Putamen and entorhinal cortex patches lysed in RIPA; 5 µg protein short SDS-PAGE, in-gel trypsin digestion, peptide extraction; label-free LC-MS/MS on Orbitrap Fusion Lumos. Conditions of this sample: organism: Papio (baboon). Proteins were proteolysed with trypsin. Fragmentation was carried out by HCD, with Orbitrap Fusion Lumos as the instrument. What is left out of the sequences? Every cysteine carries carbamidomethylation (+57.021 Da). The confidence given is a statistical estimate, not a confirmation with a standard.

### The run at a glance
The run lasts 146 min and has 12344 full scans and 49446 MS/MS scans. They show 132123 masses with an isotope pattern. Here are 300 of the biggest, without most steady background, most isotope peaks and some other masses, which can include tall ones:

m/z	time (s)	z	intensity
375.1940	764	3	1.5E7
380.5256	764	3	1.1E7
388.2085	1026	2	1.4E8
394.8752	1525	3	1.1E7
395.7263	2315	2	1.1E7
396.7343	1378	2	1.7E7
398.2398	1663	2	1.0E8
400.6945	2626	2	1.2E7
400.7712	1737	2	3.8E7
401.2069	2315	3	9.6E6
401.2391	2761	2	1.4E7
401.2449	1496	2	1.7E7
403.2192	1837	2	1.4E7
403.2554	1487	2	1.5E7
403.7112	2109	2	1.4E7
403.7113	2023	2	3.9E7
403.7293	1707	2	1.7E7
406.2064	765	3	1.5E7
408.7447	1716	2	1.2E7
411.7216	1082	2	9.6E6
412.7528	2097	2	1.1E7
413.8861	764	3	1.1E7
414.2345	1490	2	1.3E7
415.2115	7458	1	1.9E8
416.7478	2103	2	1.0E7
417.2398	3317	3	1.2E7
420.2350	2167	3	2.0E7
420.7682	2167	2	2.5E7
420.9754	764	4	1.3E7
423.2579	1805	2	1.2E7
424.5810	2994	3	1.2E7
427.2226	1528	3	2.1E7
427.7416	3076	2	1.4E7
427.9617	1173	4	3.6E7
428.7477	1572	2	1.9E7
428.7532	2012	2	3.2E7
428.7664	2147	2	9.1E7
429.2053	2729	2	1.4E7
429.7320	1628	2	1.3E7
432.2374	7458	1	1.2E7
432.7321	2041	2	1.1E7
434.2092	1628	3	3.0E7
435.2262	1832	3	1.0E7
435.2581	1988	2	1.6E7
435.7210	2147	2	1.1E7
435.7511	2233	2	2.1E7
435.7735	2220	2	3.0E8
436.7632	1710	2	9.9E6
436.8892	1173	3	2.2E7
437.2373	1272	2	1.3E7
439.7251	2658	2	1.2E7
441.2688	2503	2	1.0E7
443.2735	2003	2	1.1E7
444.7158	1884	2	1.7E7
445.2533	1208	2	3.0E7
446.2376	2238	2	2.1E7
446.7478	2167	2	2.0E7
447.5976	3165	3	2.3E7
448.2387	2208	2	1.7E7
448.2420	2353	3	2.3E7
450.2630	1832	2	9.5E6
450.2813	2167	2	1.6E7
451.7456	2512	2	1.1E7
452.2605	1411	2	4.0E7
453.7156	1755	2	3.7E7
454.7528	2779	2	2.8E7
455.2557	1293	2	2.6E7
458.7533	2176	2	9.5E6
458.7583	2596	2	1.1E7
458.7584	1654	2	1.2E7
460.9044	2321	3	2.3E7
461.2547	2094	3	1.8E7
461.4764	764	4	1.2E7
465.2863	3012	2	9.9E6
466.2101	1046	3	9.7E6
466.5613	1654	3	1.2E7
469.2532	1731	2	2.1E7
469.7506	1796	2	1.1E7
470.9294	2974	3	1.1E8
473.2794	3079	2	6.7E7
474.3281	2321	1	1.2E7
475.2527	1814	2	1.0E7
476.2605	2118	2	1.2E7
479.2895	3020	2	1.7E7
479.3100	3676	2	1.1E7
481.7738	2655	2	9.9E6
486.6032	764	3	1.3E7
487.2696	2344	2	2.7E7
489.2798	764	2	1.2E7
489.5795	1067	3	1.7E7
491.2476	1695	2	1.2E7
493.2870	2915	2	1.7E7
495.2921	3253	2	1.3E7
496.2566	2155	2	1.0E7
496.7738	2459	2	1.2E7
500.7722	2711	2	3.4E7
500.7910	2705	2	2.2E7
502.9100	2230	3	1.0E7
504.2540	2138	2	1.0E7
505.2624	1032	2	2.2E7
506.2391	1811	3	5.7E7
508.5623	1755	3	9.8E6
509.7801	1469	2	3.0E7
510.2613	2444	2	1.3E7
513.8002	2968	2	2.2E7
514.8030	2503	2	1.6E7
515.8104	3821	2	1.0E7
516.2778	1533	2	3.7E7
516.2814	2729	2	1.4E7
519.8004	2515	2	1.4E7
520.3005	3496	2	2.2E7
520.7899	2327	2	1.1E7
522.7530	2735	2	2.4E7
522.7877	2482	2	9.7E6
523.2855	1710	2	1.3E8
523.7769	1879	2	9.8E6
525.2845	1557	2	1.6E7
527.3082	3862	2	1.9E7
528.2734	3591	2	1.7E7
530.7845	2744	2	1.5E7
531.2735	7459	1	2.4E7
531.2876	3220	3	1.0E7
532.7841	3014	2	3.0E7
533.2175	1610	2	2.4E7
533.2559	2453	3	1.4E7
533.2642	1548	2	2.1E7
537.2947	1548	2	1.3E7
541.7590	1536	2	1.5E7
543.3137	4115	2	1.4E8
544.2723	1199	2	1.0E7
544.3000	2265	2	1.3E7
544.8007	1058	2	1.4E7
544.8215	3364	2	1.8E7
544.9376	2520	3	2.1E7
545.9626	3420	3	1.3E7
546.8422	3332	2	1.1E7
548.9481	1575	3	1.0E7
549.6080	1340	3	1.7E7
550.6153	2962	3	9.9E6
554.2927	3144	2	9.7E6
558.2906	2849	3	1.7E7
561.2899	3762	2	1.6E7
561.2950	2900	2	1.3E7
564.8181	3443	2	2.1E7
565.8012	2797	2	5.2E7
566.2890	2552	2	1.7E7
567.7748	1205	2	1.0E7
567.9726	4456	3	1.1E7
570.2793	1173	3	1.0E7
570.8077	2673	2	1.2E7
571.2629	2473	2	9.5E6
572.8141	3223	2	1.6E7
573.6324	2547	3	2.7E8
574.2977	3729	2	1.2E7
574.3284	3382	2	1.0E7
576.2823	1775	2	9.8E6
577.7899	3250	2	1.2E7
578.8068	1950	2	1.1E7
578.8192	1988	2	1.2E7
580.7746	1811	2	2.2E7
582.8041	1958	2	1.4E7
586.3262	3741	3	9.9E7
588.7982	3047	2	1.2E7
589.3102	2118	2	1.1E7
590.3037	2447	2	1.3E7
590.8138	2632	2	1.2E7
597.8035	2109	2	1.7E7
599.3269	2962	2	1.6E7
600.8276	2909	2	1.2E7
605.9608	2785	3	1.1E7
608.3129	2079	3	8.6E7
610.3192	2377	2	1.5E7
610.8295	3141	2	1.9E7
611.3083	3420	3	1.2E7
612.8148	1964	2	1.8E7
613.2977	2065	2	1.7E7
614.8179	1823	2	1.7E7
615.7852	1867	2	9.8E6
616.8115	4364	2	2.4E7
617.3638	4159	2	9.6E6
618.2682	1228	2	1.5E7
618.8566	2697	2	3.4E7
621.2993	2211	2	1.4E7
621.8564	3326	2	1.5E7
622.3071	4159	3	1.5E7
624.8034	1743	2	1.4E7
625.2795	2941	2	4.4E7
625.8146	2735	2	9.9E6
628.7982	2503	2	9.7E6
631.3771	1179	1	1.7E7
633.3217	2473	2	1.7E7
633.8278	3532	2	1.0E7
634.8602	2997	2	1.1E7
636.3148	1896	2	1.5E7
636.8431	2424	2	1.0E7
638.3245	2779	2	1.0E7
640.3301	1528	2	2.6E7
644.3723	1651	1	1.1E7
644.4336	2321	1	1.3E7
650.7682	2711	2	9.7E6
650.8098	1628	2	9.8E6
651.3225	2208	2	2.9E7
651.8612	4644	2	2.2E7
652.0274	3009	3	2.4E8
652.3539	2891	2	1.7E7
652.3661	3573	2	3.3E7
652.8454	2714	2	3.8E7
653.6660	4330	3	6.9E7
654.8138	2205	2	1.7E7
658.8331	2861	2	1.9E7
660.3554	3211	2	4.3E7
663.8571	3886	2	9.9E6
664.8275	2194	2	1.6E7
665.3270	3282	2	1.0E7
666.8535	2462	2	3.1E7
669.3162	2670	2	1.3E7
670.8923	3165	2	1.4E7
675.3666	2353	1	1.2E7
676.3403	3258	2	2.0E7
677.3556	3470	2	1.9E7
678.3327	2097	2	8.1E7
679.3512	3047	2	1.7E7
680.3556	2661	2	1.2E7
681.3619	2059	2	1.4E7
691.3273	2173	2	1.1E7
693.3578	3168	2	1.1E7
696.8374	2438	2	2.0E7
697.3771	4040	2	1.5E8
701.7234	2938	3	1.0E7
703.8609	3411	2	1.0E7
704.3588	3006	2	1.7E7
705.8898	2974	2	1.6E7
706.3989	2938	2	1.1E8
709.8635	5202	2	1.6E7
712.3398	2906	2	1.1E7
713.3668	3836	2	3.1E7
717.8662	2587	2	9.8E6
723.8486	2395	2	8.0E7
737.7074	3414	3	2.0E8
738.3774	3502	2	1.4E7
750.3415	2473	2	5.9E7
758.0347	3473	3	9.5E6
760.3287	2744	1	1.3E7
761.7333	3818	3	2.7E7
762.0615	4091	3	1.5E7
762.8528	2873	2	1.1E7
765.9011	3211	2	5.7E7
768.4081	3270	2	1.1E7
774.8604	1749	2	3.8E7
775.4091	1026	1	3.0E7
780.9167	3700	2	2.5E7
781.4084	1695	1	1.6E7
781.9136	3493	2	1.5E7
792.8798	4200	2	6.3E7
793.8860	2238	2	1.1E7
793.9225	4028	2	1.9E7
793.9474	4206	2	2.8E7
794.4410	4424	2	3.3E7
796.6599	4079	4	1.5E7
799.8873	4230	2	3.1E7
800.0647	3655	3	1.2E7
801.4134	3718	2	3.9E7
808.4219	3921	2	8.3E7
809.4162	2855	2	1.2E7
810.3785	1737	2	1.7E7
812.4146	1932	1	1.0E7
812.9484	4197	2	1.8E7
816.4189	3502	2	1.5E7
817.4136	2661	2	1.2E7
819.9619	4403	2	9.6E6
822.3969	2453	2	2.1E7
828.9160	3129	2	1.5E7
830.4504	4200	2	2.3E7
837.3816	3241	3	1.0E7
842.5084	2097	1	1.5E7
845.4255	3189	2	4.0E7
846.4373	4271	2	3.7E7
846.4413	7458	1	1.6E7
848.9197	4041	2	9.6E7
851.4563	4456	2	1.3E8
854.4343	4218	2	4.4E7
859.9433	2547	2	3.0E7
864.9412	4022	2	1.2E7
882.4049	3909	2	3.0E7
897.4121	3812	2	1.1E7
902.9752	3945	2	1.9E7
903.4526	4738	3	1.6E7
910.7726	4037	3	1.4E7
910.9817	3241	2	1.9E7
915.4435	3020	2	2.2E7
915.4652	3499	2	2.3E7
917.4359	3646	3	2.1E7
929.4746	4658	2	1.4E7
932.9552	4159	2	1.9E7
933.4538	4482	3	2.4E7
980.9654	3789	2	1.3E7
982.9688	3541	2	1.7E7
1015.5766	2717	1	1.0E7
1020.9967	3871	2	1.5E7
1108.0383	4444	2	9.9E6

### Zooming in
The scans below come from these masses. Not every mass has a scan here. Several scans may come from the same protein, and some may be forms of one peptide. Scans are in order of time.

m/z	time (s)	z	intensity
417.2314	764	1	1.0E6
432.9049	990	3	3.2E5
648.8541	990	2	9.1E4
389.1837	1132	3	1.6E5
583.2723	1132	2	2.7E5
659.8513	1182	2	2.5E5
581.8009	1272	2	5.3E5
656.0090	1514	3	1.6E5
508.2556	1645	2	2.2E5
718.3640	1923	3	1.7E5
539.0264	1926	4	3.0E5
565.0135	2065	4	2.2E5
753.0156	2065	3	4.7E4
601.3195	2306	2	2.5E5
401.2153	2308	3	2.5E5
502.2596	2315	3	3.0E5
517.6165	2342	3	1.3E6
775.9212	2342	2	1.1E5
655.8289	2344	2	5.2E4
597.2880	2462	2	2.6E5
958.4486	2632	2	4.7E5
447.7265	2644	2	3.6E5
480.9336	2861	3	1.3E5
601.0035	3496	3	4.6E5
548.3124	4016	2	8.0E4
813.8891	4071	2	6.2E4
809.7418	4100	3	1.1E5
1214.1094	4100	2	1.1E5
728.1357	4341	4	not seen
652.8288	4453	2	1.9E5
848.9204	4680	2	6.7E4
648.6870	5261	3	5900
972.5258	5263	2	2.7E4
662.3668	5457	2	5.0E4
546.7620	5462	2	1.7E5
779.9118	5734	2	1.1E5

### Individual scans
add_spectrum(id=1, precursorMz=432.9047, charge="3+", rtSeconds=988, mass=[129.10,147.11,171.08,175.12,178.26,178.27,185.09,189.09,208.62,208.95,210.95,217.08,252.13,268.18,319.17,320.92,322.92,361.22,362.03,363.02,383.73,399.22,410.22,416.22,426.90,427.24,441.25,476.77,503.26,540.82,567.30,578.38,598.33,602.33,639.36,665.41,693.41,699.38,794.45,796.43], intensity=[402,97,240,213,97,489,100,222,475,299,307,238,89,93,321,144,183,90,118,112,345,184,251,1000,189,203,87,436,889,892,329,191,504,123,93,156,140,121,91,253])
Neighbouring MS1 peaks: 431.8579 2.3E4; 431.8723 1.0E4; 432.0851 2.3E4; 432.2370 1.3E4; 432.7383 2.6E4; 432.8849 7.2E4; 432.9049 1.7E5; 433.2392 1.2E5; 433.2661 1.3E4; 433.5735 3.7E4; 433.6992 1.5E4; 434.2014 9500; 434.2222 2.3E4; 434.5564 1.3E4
Match: TDKRPPVSPSGR (high, 99%)
Assignments: y1 (175.12), y3 (319.17), y4 (416.22), y4++ (208.62), y5 (503.26), y5++ (252.13), y6 (602.33), y7 (699.38), y8 (796.43), y9++ (476.77), y10++ (540.82), y11+++ (399.22), b2 (217.08), b5 (598.33), b7 (794.45), b8++ (441.25), a2 (189.09), parent-H2O+++ (426.90), int SP (185.09), parent-H2O+++ M+1 (427.24)

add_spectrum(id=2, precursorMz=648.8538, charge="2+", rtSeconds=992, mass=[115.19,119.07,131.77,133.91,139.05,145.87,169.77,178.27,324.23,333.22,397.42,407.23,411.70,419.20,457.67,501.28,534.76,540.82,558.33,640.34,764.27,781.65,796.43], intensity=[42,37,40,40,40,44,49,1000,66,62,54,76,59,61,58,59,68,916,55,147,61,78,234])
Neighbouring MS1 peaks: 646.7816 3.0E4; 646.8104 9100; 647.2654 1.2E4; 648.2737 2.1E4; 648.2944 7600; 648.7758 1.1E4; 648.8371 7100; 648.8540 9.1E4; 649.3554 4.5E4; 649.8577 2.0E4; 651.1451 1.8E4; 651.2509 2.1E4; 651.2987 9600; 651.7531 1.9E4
Match: TDKRPPVSPSGR (low, 60%) / none of these (low, 40%)
Assignments: y8 (796.43), y10++ (540.82), b4 (501.28), parent-NH3++ (640.34)

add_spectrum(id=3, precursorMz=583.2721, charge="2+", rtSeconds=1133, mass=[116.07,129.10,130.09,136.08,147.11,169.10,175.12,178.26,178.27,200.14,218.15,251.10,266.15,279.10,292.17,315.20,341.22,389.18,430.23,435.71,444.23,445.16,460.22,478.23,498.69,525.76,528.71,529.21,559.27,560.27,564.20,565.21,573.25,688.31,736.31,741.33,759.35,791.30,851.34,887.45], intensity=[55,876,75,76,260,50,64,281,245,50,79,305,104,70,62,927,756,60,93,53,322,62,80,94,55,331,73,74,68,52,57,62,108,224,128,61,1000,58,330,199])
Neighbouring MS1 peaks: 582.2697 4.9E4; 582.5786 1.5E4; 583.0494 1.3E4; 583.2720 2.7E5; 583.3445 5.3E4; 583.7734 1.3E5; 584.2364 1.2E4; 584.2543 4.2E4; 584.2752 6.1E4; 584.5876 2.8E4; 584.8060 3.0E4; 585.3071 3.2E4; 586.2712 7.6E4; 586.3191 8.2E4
Match: DYKAEEDPAK (high, 99%)
Assignments: y1 (147.11), y2 (218.15), y3 (315.20), y4 (430.23), y5 (559.27), y6 (688.31), y7 (759.35), y8 (887.45), y8++ (444.23), y9++ (525.76), b2 (279.10), b4 (478.23), b6 (736.31), b7 (851.34), y1-H2O (129.10), y1-NH3 (130.09), y2-H2O (200.14), y7-H2O (741.33), y8-NH3++ (435.71), b3-H2O (389.18), b4-H2O (460.22), a2 (251.10), int PA (169.10), int YK (292.17), int AEED (445.16), imm Y (136.08)

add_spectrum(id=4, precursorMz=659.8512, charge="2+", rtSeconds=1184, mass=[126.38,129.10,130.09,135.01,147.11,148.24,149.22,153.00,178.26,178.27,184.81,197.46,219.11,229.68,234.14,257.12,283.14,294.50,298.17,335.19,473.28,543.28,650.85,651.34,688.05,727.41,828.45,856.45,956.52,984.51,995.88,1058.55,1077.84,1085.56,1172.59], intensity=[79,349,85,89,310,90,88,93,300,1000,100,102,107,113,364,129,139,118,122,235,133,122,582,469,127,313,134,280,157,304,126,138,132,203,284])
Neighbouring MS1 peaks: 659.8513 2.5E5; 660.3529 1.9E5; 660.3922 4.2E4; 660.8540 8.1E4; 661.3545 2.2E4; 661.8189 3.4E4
Match: RLLSQEEQTSK (high, 99%)
Assignments: y1 (147.11), y2 (234.14), y3 (335.19), b6 (727.41), b7 (856.45), b8 (984.51), b9 (1085.56), b9++ (543.28), b10 (1172.59), y1-H2O (129.10), y1-NH3 (130.09), a7 (828.45), a8 (956.52), parent-H2O++ (650.85), parent-NH3++ (651.34)

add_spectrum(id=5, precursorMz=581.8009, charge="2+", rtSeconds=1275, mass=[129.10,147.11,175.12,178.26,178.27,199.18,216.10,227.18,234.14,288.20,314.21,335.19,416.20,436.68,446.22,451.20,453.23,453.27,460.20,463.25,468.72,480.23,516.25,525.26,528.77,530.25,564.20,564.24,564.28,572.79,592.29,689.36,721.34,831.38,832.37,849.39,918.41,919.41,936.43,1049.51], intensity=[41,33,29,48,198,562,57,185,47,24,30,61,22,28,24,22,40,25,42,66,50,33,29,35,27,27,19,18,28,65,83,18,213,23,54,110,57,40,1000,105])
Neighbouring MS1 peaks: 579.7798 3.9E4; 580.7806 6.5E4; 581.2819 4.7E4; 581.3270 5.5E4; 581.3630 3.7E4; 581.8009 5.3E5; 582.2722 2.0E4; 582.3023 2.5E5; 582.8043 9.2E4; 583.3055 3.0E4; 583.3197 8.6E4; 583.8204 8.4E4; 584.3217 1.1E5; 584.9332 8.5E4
Relative to scan 4, this peptide measures about 156.10 Da lighter. The peaks in common include that scan's y1, y2 and y3.
Match: LLSQEEQTSK (high, 99%)
Assignments: y1 (147.11), y2 (234.14), y3 (335.19), y4 (463.25), y5 (592.29), y6 (721.34), y7 (849.39), y8 (936.43), y8++ (468.72), y9 (1049.51), y9++ (525.26), b2 (227.18), b3 (314.21), y1-H2O (129.10), y4-NH3 (446.22), y7-H2O (831.38), y7-NH3 (832.37), y7-H2O++ (416.20), y8-H2O (918.41), y8-NH3 (919.41), y8-NH3++ (460.20), y9-H2O++ (516.25), a2 (199.18), parent-H2O++ (572.79), int SQ (216.10)

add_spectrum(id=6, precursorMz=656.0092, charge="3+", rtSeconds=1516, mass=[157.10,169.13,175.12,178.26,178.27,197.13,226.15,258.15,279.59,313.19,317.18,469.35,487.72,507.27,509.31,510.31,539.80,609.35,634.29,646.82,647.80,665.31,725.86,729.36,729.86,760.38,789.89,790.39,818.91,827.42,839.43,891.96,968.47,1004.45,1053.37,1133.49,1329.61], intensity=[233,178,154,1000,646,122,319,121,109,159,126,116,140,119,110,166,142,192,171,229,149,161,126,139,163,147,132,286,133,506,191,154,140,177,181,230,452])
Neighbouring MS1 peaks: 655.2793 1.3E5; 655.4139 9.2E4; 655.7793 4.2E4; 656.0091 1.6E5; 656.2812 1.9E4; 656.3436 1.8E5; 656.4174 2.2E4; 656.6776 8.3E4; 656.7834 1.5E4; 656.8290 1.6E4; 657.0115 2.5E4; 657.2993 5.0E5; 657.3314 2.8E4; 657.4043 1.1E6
Match: SPKPVKPVEDEDEAGLQK (fairly high, 90%)
Assignments: y7 (760.38), y9 (1004.45), y10 (1133.49), y12 (1329.61), y12++ (665.31), y13++ (729.36), y15++ (827.42), b3 (313.19), b3++ (157.10), b5 (509.31), b13++ (725.86), b15++ (789.89), y2-NH3 (258.15), y15-NH3++ (818.91), y13++ M+1 (729.86)

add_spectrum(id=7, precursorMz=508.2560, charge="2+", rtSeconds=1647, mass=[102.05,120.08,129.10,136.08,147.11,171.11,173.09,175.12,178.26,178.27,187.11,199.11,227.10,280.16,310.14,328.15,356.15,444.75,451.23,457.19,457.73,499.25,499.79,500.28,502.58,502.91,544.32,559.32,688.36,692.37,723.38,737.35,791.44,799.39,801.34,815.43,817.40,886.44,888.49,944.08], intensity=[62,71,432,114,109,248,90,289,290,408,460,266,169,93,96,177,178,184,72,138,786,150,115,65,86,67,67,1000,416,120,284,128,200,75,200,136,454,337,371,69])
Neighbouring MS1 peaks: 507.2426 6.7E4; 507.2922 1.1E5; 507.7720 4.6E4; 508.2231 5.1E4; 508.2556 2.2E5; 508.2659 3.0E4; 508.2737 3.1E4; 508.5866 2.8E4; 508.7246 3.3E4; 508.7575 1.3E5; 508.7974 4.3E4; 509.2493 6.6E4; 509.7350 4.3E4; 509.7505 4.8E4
Match: TPEEPSLSR (high, 99%)
Assignments: y1 (175.12), y5 (559.32), y5++ (280.16), y6 (688.36), y7 (817.40), y8++ (457.73), b2 (199.11), b3 (328.15), b4 (457.19), y7-H2O (799.39), b3-H2O (310.14), a2 (171.11), parent-H2O++ (499.25), int PE (227.10), int PEE (356.15), imm E (102.05)

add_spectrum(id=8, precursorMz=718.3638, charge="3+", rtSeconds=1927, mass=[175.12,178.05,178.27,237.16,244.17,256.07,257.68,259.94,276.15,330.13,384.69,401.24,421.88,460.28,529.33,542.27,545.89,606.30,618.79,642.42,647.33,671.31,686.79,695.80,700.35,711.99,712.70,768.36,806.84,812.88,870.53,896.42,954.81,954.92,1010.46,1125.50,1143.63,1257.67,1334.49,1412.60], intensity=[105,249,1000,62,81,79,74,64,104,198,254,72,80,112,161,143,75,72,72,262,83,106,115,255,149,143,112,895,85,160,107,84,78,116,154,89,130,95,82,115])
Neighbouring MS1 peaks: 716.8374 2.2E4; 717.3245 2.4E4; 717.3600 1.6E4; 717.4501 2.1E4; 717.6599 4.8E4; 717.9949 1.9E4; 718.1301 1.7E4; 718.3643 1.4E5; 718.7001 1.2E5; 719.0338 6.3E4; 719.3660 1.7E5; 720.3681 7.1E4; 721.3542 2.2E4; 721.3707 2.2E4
Match: KTSLVIVESADNQPETHER (high, 99%)
Assignments: y1 (175.12), y4 (542.27), y5 (671.31), y6 (768.36), y6++ (384.69), y7 (896.42), y8 (1010.46), y9 (1125.50), y12 (1412.60), y14++ (812.88), b5 (529.33), b6 (642.42), b8 (870.53), b11 (1143.63), b12 (1257.67), parent-NH3+++ (712.70), int TSLV (401.24)

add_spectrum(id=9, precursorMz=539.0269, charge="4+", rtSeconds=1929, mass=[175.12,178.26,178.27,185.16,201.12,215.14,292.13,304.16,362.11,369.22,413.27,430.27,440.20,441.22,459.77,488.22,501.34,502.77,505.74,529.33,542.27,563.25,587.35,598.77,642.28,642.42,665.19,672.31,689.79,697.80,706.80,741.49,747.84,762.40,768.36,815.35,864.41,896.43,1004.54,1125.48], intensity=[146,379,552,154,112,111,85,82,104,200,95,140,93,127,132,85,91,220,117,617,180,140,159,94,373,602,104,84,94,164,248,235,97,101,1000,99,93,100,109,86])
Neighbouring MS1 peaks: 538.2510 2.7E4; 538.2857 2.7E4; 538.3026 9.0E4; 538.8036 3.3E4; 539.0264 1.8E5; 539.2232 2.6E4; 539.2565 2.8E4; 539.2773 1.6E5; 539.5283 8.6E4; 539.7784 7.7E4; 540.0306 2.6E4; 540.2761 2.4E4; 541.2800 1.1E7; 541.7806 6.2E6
Same neutral mass as scan 8, in a different charge state and at about the same time. Shared peaks include scan 8's b5, b6, y1, y4, y6, y7 and y9.
Match: KTSLVIVESADNQPETHER (high, 99%)
Assignments: y1 (175.12), y2 (304.16), y3 (441.22), y4 (542.27), y6 (768.36), y7 (896.43), y8++ (505.74), y9 (1125.48), y9++ (563.25), y10++ (598.77), y11++ (642.28), y12++ (706.80), b4 (430.27), b5 (529.33), b6 (642.42), b7 (741.49), y7-NH3++ (440.20), y12-H2O++ (697.80), a5 (501.34), int SL (201.12), int SLVI (413.27)

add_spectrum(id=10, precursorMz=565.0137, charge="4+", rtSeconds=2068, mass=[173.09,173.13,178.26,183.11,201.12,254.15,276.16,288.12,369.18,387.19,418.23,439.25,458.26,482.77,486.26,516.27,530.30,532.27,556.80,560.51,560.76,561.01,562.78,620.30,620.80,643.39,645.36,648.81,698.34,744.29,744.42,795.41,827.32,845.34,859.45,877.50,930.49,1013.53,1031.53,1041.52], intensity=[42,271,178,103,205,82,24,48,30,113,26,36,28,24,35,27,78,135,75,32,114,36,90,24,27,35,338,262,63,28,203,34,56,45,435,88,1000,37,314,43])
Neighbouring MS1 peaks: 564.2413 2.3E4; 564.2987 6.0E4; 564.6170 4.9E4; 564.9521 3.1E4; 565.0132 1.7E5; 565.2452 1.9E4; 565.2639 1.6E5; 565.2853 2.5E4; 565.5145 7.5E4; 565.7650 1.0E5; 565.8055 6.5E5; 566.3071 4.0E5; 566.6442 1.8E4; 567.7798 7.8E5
Match: QMEKDETVGDCSPHIANIGR (fairly high, 90%)
Assignments: y5 (530.30), y6 (643.39), y8 (877.50), y8++ (439.25), y9++ (482.77), y10++ (562.78), y11++ (620.30), y12++ (648.81), y13++ (698.34), b6-NH3 (744.29), b7-NH3 (845.34), parent-H2O++++ (560.51), parent-NH3++++ (560.76), parent-NH3++++ M+1 (561.01), y11++ M+1 (620.80)
Another precursor seems to contribute: VTADVINAAEK, 2+, precursor 565.81. Ions: b2 (201.12), y2 (276.16), b4 (387.19), y4 (418.23), b5 (486.26), y5 (532.27), y6 (645.36), y7 (744.42), y8 (859.45), y9 (930.49), y10 (1031.53)

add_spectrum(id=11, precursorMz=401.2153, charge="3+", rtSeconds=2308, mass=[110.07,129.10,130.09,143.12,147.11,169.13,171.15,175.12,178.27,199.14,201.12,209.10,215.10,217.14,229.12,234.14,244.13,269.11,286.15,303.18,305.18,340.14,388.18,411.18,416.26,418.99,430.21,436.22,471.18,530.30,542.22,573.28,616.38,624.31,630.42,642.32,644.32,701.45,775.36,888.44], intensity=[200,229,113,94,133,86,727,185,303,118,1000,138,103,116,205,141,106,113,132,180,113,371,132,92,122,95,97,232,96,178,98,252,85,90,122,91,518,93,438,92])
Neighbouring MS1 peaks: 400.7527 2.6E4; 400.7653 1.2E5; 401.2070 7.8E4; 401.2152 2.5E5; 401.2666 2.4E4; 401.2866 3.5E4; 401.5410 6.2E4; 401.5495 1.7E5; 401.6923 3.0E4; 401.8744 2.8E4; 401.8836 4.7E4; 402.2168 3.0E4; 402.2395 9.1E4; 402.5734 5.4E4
Match: DKWIENLQR (fairly high, 90%)
Assignments: y1 (175.12), y2 (303.18), y3 (416.26), y4 (530.30), b2 (244.13), b3 (430.21), y2-NH3 (286.15), y5-NH3 (642.32)
Another precursor seems to contribute: VVDLMAHMASK, 3+, precursor 401.21. Ions: y1 (147.11), b2 (199.14), y2 (234.14), y3 (305.18), y4 (436.22), y5 (573.28), y6 (644.32), y7 (775.36), y8 (888.44)

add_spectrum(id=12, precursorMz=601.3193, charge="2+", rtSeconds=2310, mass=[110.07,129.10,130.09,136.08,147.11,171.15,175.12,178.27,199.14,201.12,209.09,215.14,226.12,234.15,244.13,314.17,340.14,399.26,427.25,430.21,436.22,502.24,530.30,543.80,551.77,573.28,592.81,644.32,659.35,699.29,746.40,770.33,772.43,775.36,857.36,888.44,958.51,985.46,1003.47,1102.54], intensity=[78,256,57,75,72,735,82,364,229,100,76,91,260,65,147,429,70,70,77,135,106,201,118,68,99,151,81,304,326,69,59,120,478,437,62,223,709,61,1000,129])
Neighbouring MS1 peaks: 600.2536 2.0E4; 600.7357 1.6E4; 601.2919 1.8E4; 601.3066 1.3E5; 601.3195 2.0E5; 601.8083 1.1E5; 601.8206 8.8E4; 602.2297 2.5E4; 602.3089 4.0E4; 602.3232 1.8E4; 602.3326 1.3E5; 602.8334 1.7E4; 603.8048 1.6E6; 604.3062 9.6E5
Same neutral mass as scan 11, at another charge and at about the same time. Shared peaks include scan 11's b2, b3, y1 and y4.
Match: DKWIENLQR (high, 99%)
Assignments: y1 (175.12), y4 (530.30), y5 (659.35), y6 (772.43), y7 (958.51), y8++ (543.80), b2 (244.13), b3 (430.21), b2-H2O (226.12), parent-NH3++ (592.81)
Another precursor seems to contribute: VVDLMAHMASK, 2+, precursor 601.31. Ions: y1 (147.11), b2 (199.14), y2 (234.15), b3 (314.17), b4 (427.25), y4 (436.22), y5 (573.28), y6 (644.32), y7 (775.36), y8 (888.44), y9 (1003.47), y10 (1102.54)

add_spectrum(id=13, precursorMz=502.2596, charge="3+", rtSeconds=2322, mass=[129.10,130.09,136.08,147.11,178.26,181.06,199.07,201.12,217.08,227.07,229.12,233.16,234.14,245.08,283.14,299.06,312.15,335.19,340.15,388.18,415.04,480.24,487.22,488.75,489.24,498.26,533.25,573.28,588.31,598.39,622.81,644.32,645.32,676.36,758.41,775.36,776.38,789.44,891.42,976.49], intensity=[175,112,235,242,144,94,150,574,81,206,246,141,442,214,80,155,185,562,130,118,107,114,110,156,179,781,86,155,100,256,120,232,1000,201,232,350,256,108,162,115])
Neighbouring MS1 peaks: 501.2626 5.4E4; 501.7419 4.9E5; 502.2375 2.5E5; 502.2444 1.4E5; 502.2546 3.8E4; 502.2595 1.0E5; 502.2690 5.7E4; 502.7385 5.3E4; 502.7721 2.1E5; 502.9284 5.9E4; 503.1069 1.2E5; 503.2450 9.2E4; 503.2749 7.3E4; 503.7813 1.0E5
Match: LFGGNFAHQASVTR (low, 60%) / LTVSQGNTSVQQDK (very low, 10%) / none of these (very low, 30%)
Assignments (top candidate): y12++ (622.81), b5 (489.24), a2 (233.16)
Another precursor seems to contribute: EDIFYTSK, 2+, precursor 501.74. Ions: y1 (147.11), y2 (234.14), b2 (245.08), y3 (335.19), y4 (498.26), y5 (645.32), y6 (758.41)

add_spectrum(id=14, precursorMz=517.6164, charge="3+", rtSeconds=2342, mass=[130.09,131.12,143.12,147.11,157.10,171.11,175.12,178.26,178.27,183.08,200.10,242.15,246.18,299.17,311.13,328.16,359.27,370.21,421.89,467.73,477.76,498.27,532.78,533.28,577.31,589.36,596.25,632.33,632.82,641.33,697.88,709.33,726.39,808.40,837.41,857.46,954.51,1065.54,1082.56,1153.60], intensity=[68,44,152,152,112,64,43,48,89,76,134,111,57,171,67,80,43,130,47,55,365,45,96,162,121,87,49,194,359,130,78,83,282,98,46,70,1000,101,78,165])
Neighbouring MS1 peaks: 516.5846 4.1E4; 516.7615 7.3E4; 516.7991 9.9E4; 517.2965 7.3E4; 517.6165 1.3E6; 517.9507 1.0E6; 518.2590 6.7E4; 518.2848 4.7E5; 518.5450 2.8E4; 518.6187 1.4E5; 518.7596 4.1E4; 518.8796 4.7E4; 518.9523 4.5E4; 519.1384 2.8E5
Match: VGLQAQPMHTELVK (high, 99%)
Assignments: y1 (147.11), y2 (246.18), y3 (359.27), y5 (589.36), y7 (857.46), y8 (954.51), y8++ (477.76), y9 (1082.56), y10 (1153.60), y10++ (577.31), y11++ (641.33), y12++ (697.88), y13++ (726.39), b2 (157.10), y1-NH3 (130.09), y9-NH3 (1065.54), y9-H2O++ (532.78), y9-NH3++ (533.28), y11-H2O++ (632.33), y11-NH3++ (632.82), b8-NH3 (808.40), int GL-CO (143.12), int GL (171.11), int QA (200.10), int LQ (242.15), int GLQ (299.17), int QAQ (328.16), int GLQA (370.21), int PMHTE (596.25), int PMHTEL (709.33)

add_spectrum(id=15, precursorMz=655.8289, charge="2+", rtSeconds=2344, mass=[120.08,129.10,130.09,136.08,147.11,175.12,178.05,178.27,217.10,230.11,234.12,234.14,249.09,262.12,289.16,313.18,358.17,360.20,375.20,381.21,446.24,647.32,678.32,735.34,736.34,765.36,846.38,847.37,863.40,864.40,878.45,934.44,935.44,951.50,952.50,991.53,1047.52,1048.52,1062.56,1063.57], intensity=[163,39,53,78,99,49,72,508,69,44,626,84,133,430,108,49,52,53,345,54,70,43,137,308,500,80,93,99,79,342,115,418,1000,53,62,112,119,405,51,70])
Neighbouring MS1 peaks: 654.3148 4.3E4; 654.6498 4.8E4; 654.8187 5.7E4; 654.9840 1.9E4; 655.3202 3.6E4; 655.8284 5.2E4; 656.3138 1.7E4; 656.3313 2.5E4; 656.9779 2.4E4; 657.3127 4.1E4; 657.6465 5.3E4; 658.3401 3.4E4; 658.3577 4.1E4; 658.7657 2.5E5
Match: M[+15.9949]TAILTTDVSDK (fairly high, 90%)
Assignments: y1 (147.11), y7 (765.36), y8 (878.45), y9 (991.53), y10 (1062.56), b2 (249.09), b8 (863.40), y1-H2O (129.10), y1-NH3 (130.09), parent-NH3++ (647.32)
Another precursor seems to contribute: NFIAQGPYENR, 2+, precursor 654.82. Ions: y1 (175.12), b2 (262.12), y2 (289.16), b3 (375.20), b4 (446.24), y5 (678.32), y6 (735.34), y8 (934.44), y9 (1047.52)

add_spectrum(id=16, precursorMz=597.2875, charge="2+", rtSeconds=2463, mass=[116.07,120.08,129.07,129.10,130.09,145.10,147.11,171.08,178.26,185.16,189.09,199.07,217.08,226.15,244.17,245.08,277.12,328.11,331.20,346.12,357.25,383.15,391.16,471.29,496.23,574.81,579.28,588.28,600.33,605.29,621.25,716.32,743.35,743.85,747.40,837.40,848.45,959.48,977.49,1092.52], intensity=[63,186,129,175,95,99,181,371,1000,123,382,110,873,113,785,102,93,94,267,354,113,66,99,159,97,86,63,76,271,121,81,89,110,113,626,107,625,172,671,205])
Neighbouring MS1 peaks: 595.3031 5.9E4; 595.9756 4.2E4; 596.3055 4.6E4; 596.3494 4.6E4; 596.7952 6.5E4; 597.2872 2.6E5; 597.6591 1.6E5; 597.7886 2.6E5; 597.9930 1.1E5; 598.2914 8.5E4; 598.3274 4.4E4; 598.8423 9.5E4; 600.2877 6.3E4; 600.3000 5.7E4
Match: TDETFENLPK (high, 99%)
Assignments: y1 (147.11), y2 (244.17), y3 (357.25), y4 (471.29), y5 (600.33), y6 (747.40), y7 (848.45), y8 (977.49), y9 (1092.52), b2 (217.08), b3 (346.12), y1-H2O (129.10), y1-NH3 (130.09), y2-H2O (226.15), y8-H2O (959.48), b2-H2O (199.07), b3-H2O (328.11), a2 (189.09), parent-H2O++ (588.28), int DE (245.08), int FE (277.12), int FEN (391.16), imm F (120.08)

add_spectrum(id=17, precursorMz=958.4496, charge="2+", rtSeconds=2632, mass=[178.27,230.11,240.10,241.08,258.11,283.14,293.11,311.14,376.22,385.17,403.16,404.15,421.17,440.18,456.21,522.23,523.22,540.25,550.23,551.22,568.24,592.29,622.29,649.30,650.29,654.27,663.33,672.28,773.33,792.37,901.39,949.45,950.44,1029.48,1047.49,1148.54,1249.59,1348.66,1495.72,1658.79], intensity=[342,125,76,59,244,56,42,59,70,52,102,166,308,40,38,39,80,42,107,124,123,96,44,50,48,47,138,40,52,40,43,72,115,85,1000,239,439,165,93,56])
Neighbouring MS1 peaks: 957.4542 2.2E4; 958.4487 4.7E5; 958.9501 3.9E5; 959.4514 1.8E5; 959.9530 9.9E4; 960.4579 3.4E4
Match: QEYFVTTPGTEASETQK (high, 99%)
Assignments: y3 (376.22), y5 (592.29), y6 (663.33), y7 (792.37), y9 (950.44), y10 (1047.49), y11 (1148.54), y12 (1249.59), y13 (1348.66), y14 (1495.72), y15 (1658.79), b2 (258.11), b3 (421.17), b4 (568.24), y10-H2O (1029.48), b2-H2O (240.10), b2-NH3 (241.08), b3-H2O (403.16), b3-NH3 (404.15), b4-H2O (550.23), b4-NH3 (551.22), b5-H2O (649.30), a2 (230.11), a4 (540.25), parent-H2O++ (949.45), int YF-CO (283.14), int EY (293.11), int YF (311.14), int PGTE (385.17), int EYF (440.18), int PGTEA (456.21)

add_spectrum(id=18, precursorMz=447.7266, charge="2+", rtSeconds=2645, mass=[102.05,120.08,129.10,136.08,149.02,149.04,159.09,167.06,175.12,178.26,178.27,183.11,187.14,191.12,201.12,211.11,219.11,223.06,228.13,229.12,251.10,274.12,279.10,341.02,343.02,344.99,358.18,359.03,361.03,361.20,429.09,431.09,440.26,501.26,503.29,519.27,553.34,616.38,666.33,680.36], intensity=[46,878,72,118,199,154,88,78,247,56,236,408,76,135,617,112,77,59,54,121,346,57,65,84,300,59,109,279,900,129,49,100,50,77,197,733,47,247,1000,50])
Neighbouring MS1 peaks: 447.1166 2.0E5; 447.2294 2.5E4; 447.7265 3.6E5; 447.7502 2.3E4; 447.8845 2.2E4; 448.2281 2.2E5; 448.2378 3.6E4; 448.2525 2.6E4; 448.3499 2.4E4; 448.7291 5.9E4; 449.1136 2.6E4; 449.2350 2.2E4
Match: EVFASWR (fairly high, 95%)
Assignments: y1 (175.12), y2 (361.20), y4 (519.27), y5 (666.33), b2 (229.12), y4-H2O (501.26), b2-H2O (211.11), b3-H2O (358.18), a1 (102.05), a2 (201.12), int FA-CO (191.12), int FA (219.11), int SW (274.12), imm F (120.08), imm W (159.09)

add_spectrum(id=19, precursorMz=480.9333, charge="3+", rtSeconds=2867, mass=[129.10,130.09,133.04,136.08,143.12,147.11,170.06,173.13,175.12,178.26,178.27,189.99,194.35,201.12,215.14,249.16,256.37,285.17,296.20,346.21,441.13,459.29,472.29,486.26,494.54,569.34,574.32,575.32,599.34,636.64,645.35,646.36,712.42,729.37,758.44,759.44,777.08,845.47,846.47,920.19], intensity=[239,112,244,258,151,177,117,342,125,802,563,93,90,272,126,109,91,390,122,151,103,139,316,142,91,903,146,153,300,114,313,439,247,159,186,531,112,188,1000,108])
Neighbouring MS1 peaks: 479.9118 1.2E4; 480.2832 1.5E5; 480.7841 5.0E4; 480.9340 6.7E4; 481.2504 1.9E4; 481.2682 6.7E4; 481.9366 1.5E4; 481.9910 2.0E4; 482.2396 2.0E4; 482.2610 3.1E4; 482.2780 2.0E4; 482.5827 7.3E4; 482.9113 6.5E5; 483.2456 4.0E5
Match: DKELLICPPVTR (high, 99%)
Assignments: y1 (175.12), y4 (472.29), y5 (569.34), y5++ (285.17), y6 (729.37), b4 (486.26), b5 (599.34), b6 (712.42), b10-H2O++ (574.32), imm C(cam) (133.04)
Another precursor seems to contribute: ISLADIAQK, 2+, precursor 479.78. Ions: y1 (147.11), b2 (201.12), y3 (346.21), y4 (459.29), y6 (645.35), y7 (758.44), y8 (845.47)

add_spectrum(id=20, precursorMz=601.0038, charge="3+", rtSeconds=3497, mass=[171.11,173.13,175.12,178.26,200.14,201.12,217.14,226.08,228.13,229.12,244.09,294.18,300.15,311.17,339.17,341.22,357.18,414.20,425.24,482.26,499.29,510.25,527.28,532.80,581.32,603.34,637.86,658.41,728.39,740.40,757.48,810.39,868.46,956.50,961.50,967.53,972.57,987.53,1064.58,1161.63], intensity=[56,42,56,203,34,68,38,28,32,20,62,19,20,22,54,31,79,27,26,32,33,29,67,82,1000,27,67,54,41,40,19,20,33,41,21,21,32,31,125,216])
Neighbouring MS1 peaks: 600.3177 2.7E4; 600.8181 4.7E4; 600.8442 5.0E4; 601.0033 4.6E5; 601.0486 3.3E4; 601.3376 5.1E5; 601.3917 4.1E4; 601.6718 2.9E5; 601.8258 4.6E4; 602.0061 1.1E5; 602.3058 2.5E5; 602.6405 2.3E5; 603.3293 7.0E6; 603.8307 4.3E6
Match: AVENLIPPVQHSLLDR (high, 99%)
Assignments: y1 (175.12), y5 (603.34), y6 (740.40), y7 (868.46), y8 (967.53), y9 (1064.58), y9++ (532.80), y10 (1161.63), y10++ (581.32), y11++ (637.86), b2 (171.11), b3 (300.15), b4 (414.20), b5 (527.28), y4-NH3 (499.29), b5-NH3 (510.25), int SL-CO (173.13), int NL-CO (200.14), int SL (201.12), int EN-H2O (226.08), int NL (228.13), int VE (229.12), int EN (244.09), int PPV (294.18), int ENL-H2O (339.17), int NLI (341.22), int ENL (357.18)

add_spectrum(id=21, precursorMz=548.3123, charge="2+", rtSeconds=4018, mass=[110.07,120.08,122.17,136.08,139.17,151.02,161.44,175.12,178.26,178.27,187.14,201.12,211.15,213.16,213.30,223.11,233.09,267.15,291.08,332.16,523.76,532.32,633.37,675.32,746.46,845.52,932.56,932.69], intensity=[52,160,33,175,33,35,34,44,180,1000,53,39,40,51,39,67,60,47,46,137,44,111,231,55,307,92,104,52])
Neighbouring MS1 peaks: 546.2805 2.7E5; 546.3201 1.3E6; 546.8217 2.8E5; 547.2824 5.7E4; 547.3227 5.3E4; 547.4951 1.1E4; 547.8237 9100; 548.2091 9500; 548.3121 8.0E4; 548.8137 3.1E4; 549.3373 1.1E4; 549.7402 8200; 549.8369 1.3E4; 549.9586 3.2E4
Match: YSVLTFLPR (high, 99%)
Assignments: y1 (175.12), y4 (532.32), y5 (633.37), y6 (746.46), y7 (845.52), y8 (932.56), b2-H2O (233.09), b3-H2O (332.16), a2 (223.11), int VL (213.16), imm F (120.08), imm Y (136.08)

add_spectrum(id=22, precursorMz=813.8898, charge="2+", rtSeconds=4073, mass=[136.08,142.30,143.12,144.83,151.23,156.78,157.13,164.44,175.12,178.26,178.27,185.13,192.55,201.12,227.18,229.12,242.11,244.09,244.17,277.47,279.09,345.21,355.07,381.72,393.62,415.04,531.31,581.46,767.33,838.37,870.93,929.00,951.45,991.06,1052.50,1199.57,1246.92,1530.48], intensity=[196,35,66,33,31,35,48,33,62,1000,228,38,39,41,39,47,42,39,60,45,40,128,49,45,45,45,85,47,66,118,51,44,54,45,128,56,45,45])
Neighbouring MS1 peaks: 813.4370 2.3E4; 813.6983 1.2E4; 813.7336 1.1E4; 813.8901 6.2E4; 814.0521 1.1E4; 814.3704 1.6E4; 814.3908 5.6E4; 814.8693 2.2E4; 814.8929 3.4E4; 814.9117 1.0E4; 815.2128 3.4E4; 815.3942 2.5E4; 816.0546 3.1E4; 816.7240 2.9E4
Match: ALDQFTLASFGEGDR (high, 99%)
Assignments: y1 (175.12), y7 (767.33), y8 (838.37), y9 (951.45), y10 (1052.50), y11 (1199.57), b2 (185.13), a2 (157.13)

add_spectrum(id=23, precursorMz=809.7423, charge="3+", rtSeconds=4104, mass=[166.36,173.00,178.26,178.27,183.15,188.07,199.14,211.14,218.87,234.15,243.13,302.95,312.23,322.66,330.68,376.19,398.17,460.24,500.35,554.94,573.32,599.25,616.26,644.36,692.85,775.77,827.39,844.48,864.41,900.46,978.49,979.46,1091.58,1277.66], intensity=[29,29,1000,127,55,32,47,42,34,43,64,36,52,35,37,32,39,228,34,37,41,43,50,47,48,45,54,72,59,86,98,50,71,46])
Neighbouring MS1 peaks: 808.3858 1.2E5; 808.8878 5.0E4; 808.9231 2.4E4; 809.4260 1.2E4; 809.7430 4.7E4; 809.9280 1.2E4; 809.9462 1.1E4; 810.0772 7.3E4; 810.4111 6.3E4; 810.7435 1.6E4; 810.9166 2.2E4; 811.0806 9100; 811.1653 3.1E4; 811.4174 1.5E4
Match: EGATGAEPLPLETSTESLALPESK (fairly high, 90%)
Assignments: y2 (234.15), y4 (460.24), y5 (573.32), y6 (644.36), y8 (844.48), b7 (616.26), b5-H2O (398.17)

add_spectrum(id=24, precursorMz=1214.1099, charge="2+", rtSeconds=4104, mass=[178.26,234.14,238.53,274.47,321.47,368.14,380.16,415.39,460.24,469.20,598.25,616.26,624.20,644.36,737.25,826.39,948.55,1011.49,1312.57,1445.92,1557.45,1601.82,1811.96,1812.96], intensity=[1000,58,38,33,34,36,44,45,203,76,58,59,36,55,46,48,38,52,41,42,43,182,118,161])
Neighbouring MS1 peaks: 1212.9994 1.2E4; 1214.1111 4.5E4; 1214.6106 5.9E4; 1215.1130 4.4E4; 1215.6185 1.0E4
Same neutral mass as scan 23, in a different charge state and at about the same time. Shared peaks include that scan's b7, y2, y4 and y6.
Match: EGATGAEPLPLETSTESLALPESK (low, 60%) / none of these (low, 40%)
Assignments: y2 (234.14), y4 (460.24), y6 (644.36), y15 (1601.82), y17 (1811.96), b7 (616.26), b9 (826.39), b6-H2O (469.20), b7-H2O (598.25), y17 M+1 (1812.96)

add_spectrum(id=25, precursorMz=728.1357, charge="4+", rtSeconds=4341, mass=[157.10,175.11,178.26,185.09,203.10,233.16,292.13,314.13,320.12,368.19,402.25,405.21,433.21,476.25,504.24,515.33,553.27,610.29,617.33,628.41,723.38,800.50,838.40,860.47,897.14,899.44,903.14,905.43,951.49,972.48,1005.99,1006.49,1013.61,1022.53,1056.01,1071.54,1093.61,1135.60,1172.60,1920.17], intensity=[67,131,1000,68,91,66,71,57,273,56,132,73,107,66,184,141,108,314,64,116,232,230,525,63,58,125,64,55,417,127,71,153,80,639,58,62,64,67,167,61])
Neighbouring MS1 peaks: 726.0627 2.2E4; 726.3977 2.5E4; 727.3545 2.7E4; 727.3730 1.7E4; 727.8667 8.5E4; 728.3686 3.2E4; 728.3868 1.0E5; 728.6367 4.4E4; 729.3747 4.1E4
Match: TTESGFTPLHIAAHYGNVNVATLLLNR (fairly high, 90%)
Assignments: y3 (402.25), y4 (515.33), y5 (628.41), y7 (800.50), y9 (1013.61), y20++ (1093.61), y25+++ (903.14), b2 (203.10), b17++ (899.44), b19++ (1005.99), b2-H2O (185.09), b3-H2O (314.13), a2 (175.11), int SGF (292.13), b19++ M+1 (1006.49)
Another precursor seems to contribute: GDFIALDLGGSSFR, 2+, precursor 727.87. Ions: b3 (320.12), b4 (433.21), b5 (504.24), y5 (553.27), y6 (610.29), b6 (617.33), y7 (723.38), y8 (838.40), y9 (951.49), y10 (1022.53)

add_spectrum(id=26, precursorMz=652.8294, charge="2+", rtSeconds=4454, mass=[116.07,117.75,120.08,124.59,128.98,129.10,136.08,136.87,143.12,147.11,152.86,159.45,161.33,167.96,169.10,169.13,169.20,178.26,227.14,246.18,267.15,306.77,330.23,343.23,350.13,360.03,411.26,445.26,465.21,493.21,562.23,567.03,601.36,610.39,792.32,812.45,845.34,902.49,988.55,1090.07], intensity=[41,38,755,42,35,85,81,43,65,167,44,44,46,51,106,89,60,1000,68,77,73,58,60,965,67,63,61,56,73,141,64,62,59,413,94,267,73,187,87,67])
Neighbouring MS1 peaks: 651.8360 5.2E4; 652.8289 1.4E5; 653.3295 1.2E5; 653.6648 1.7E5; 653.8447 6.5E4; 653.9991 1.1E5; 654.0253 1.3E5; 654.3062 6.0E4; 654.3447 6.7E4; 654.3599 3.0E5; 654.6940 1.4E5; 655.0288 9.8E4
Match: [-17.0265]-QSFFSDPAVPVK (high, 99%)
Assignments: y1 (147.11), y2 (246.18), y3 (343.23), y6 (610.39), y8 (812.45), b4 (493.21), b7 (792.32), y1-H2O (129.10), b5-H2O (562.23), b8-H2O (845.34), a4 (465.21), int PA (169.10), int FSD (350.13), imm F (120.08)

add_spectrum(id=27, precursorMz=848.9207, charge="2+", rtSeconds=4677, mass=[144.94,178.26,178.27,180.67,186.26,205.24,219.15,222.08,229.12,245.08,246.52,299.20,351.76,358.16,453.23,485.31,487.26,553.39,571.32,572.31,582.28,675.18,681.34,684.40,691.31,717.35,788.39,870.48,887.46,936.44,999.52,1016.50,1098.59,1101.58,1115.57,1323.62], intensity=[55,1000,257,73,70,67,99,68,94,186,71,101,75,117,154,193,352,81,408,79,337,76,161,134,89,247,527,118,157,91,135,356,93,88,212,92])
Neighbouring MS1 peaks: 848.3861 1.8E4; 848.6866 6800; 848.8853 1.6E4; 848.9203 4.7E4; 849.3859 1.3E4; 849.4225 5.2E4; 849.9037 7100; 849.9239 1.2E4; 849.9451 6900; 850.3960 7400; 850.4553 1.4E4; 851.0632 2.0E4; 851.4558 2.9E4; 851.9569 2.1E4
Match: [-17.0265]-QLLDEVEVATEPAGSR (fairly high, 90%)
Assignments: y5 (487.26), y7 (717.35), y8 (788.39), y9 (887.46), y10 (1016.50), y11 (1115.57), b4 (453.23), b5 (582.28), b6 (681.34), int LDE (358.16)

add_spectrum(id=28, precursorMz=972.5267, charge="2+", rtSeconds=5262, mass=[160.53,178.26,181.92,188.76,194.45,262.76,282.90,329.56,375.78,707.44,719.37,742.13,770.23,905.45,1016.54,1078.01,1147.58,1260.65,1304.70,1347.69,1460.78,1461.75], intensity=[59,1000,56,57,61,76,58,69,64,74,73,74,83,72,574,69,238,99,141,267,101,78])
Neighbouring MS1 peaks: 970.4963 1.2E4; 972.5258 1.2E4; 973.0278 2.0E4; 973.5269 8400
Match: LAADLLSLMPSLTSGEVAR (fairly high, 90%)
Assignments: y7 (719.37), y10 (1016.54), y11 (1147.58), y12 (1260.65), y13 (1347.69), y14 (1460.78)

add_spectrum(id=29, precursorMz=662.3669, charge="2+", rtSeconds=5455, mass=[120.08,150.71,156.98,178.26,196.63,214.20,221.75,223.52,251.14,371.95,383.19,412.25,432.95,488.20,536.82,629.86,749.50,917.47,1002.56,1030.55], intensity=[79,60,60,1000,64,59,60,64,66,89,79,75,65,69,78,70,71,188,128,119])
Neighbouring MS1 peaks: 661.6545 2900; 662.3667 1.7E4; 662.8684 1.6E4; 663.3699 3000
Match: HVRSHGDKLFK (low, 60%) / none of these (low, 40%)
Assignments: b8 (917.47), b9 (1030.55), a9 (1002.56), imm F (120.08)

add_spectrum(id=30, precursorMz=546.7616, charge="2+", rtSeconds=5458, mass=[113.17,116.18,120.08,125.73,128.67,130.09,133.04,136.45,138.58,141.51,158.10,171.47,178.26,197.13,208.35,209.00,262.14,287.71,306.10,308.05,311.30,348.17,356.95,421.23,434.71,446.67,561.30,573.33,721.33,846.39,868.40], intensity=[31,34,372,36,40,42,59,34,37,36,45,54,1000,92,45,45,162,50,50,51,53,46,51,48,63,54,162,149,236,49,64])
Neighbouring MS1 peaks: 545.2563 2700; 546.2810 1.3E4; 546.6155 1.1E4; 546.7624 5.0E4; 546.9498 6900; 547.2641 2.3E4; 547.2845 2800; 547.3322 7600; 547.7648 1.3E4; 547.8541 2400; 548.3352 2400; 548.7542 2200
Match: [-17.0265]-QLFCWLDK (medium, 70%) / [-17.0265]-QLFCWIDK (very low, 30%)
Assignments (top candidate): y2 (262.14), y4 (561.30), y5 (721.33), y6 (868.40), y6++ (434.71), y1-NH3 (130.09), a2 (197.13), imm F (120.08), imm C(cam) (133.04)

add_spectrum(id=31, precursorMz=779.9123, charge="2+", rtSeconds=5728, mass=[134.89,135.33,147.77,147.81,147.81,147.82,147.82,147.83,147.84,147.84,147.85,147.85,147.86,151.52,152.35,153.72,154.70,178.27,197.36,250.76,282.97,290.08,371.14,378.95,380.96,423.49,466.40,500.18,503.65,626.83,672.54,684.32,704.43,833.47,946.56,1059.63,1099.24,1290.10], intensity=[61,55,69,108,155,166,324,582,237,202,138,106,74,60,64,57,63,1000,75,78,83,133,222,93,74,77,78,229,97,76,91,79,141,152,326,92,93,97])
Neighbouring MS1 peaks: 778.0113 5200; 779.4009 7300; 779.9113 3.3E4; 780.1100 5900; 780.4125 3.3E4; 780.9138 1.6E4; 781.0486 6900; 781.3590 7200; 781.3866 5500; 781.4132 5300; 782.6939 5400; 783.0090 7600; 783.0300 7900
Match: [-17.0265]-QVCEIIESPLFLK (fairly high, 90%)
Assignments: y6 (704.43), y7 (833.47), y8 (946.56), y9 (1059.63), b3 (371.14), b4 (500.18)

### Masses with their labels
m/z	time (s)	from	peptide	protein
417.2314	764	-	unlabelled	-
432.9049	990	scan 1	TDKRPPVSPSGR	ANK2
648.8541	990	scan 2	TDKRPPVSPSGR (uncertain)	ANK2, if the peptide is right
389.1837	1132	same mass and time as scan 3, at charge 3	DYKAEEDPAK	PITPNA
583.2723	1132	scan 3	DYKAEEDPAK	PITPNA
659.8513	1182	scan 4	RLLSQEEQTSK	SYNGAP1
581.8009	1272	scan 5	LLSQEEQTSK	SYNGAP1
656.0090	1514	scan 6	SPKPVKPVEDEDEAGLQK	PCDH1
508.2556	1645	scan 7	TPEEPSLSR	EPHX2
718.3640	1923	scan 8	KTSLVIVESADNQPETHER	ANK2
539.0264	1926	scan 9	KTSLVIVESADNQPETHER	ANK2
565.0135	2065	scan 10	QMEKDETVGDCSPHIANIGR	CapZ beta (A0A8I5N070)
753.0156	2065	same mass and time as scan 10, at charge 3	QMEKDETVGDCSPHIANIGR	CapZ beta (A0A8I5N070)
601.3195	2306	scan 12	DKWIENLQR	SYNGAP1
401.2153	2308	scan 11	DKWIENLQR	SYNGAP1
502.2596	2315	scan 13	LFGGNFAHQASVTR (uncertain)	TPP1, if the peptide is right
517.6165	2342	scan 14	VGLQAQPMHTELVK	ANK2
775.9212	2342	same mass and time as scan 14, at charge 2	VGLQAQPMHTELVK	ANK2
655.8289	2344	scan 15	M[+15.9949]TAILTTDVSDK	ANK2
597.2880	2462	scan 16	TDETFENLPK	ANK2
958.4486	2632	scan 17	QEYFVTTPGTEASETQK	ANK2
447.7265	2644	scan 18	EVFASWR	SYNGAP1
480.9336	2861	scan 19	DKELLICPPVTR	WDR7
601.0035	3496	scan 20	AVENLIPPVQHSLLDR	WDR7
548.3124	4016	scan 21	YSVLTFLPR	ATP8A2
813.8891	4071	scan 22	ALDQFTLASFGEGDR	FRY
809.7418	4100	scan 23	EGATGAEPLPLETSTESLALPESK	ANK2
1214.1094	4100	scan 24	EGATGAEPLPLETSTESLALPESK (uncertain)	ANK2, if the peptide is right
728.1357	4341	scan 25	TTESGFTPLHIAAHYGNVNVATLLLNR	ANK2
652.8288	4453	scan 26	[-17.0265]-QSFFSDPAVPVK	GABBR1
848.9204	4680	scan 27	[-17.0265]-QLLDEVEVATEPAGSR	Immunoglobulin binding protein 1 (A0A096MT76)
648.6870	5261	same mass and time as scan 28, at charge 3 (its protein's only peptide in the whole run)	LAADLLSLMPSLTSGEVAR	TBRG4 (rests on one peptide)
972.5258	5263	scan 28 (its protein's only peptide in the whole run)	LAADLLSLMPSLTSGEVAR	TBRG4 (rests on one peptide)
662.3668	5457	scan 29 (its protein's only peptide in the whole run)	HVRSHGDKLFK (uncertain)	PRDM15, if the peptide is right (rests on one peptide)
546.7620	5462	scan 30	[-17.0265]-QLFCWLDK (I or L uncertain)	PITPNA
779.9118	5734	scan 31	[-17.0265]-QVCEIIESPLFLK	COPS6

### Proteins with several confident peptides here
- Scans 1, 8, 9, 14, 15, 16, 17, 23 and 25: 8 peptides of Ankyrin 2 (ANK2, A0A2I3MZ30, Papio anubis). These scans cover residues 244-270, 1221-1234, 1544-1555, 1918-1929, 2887-2896, 3157-3180, 3778-3794 and 3851-3869 of its 4144 residues. Scans 2 and 24 may belong here too.
- Scans 3 and 30: 2 peptides of Phosphatidylinositol transfer protein alpha isoform (PITPNA, A0A096P2A0, Papio anubis). These scans cover residues 153-162 and 227-234 of its 270 residues.
- Scans 4, 5, 11, 12 and 18: 4 peptides of Synaptic Ras GTPase activating protein 1 (SYNGAP1, A0A2I3M6K6, Papio anubis). These scans cover residues 240-248, 567-573 and 1222-1232 of its 1345 residues.
- Scans 19 and 20: 2 peptides of WD repeat-containing protein 7 (WDR7, A0A096MRX1, Papio anubis). These scans cover residues 303-318 and 320-331 of its 1490 residues.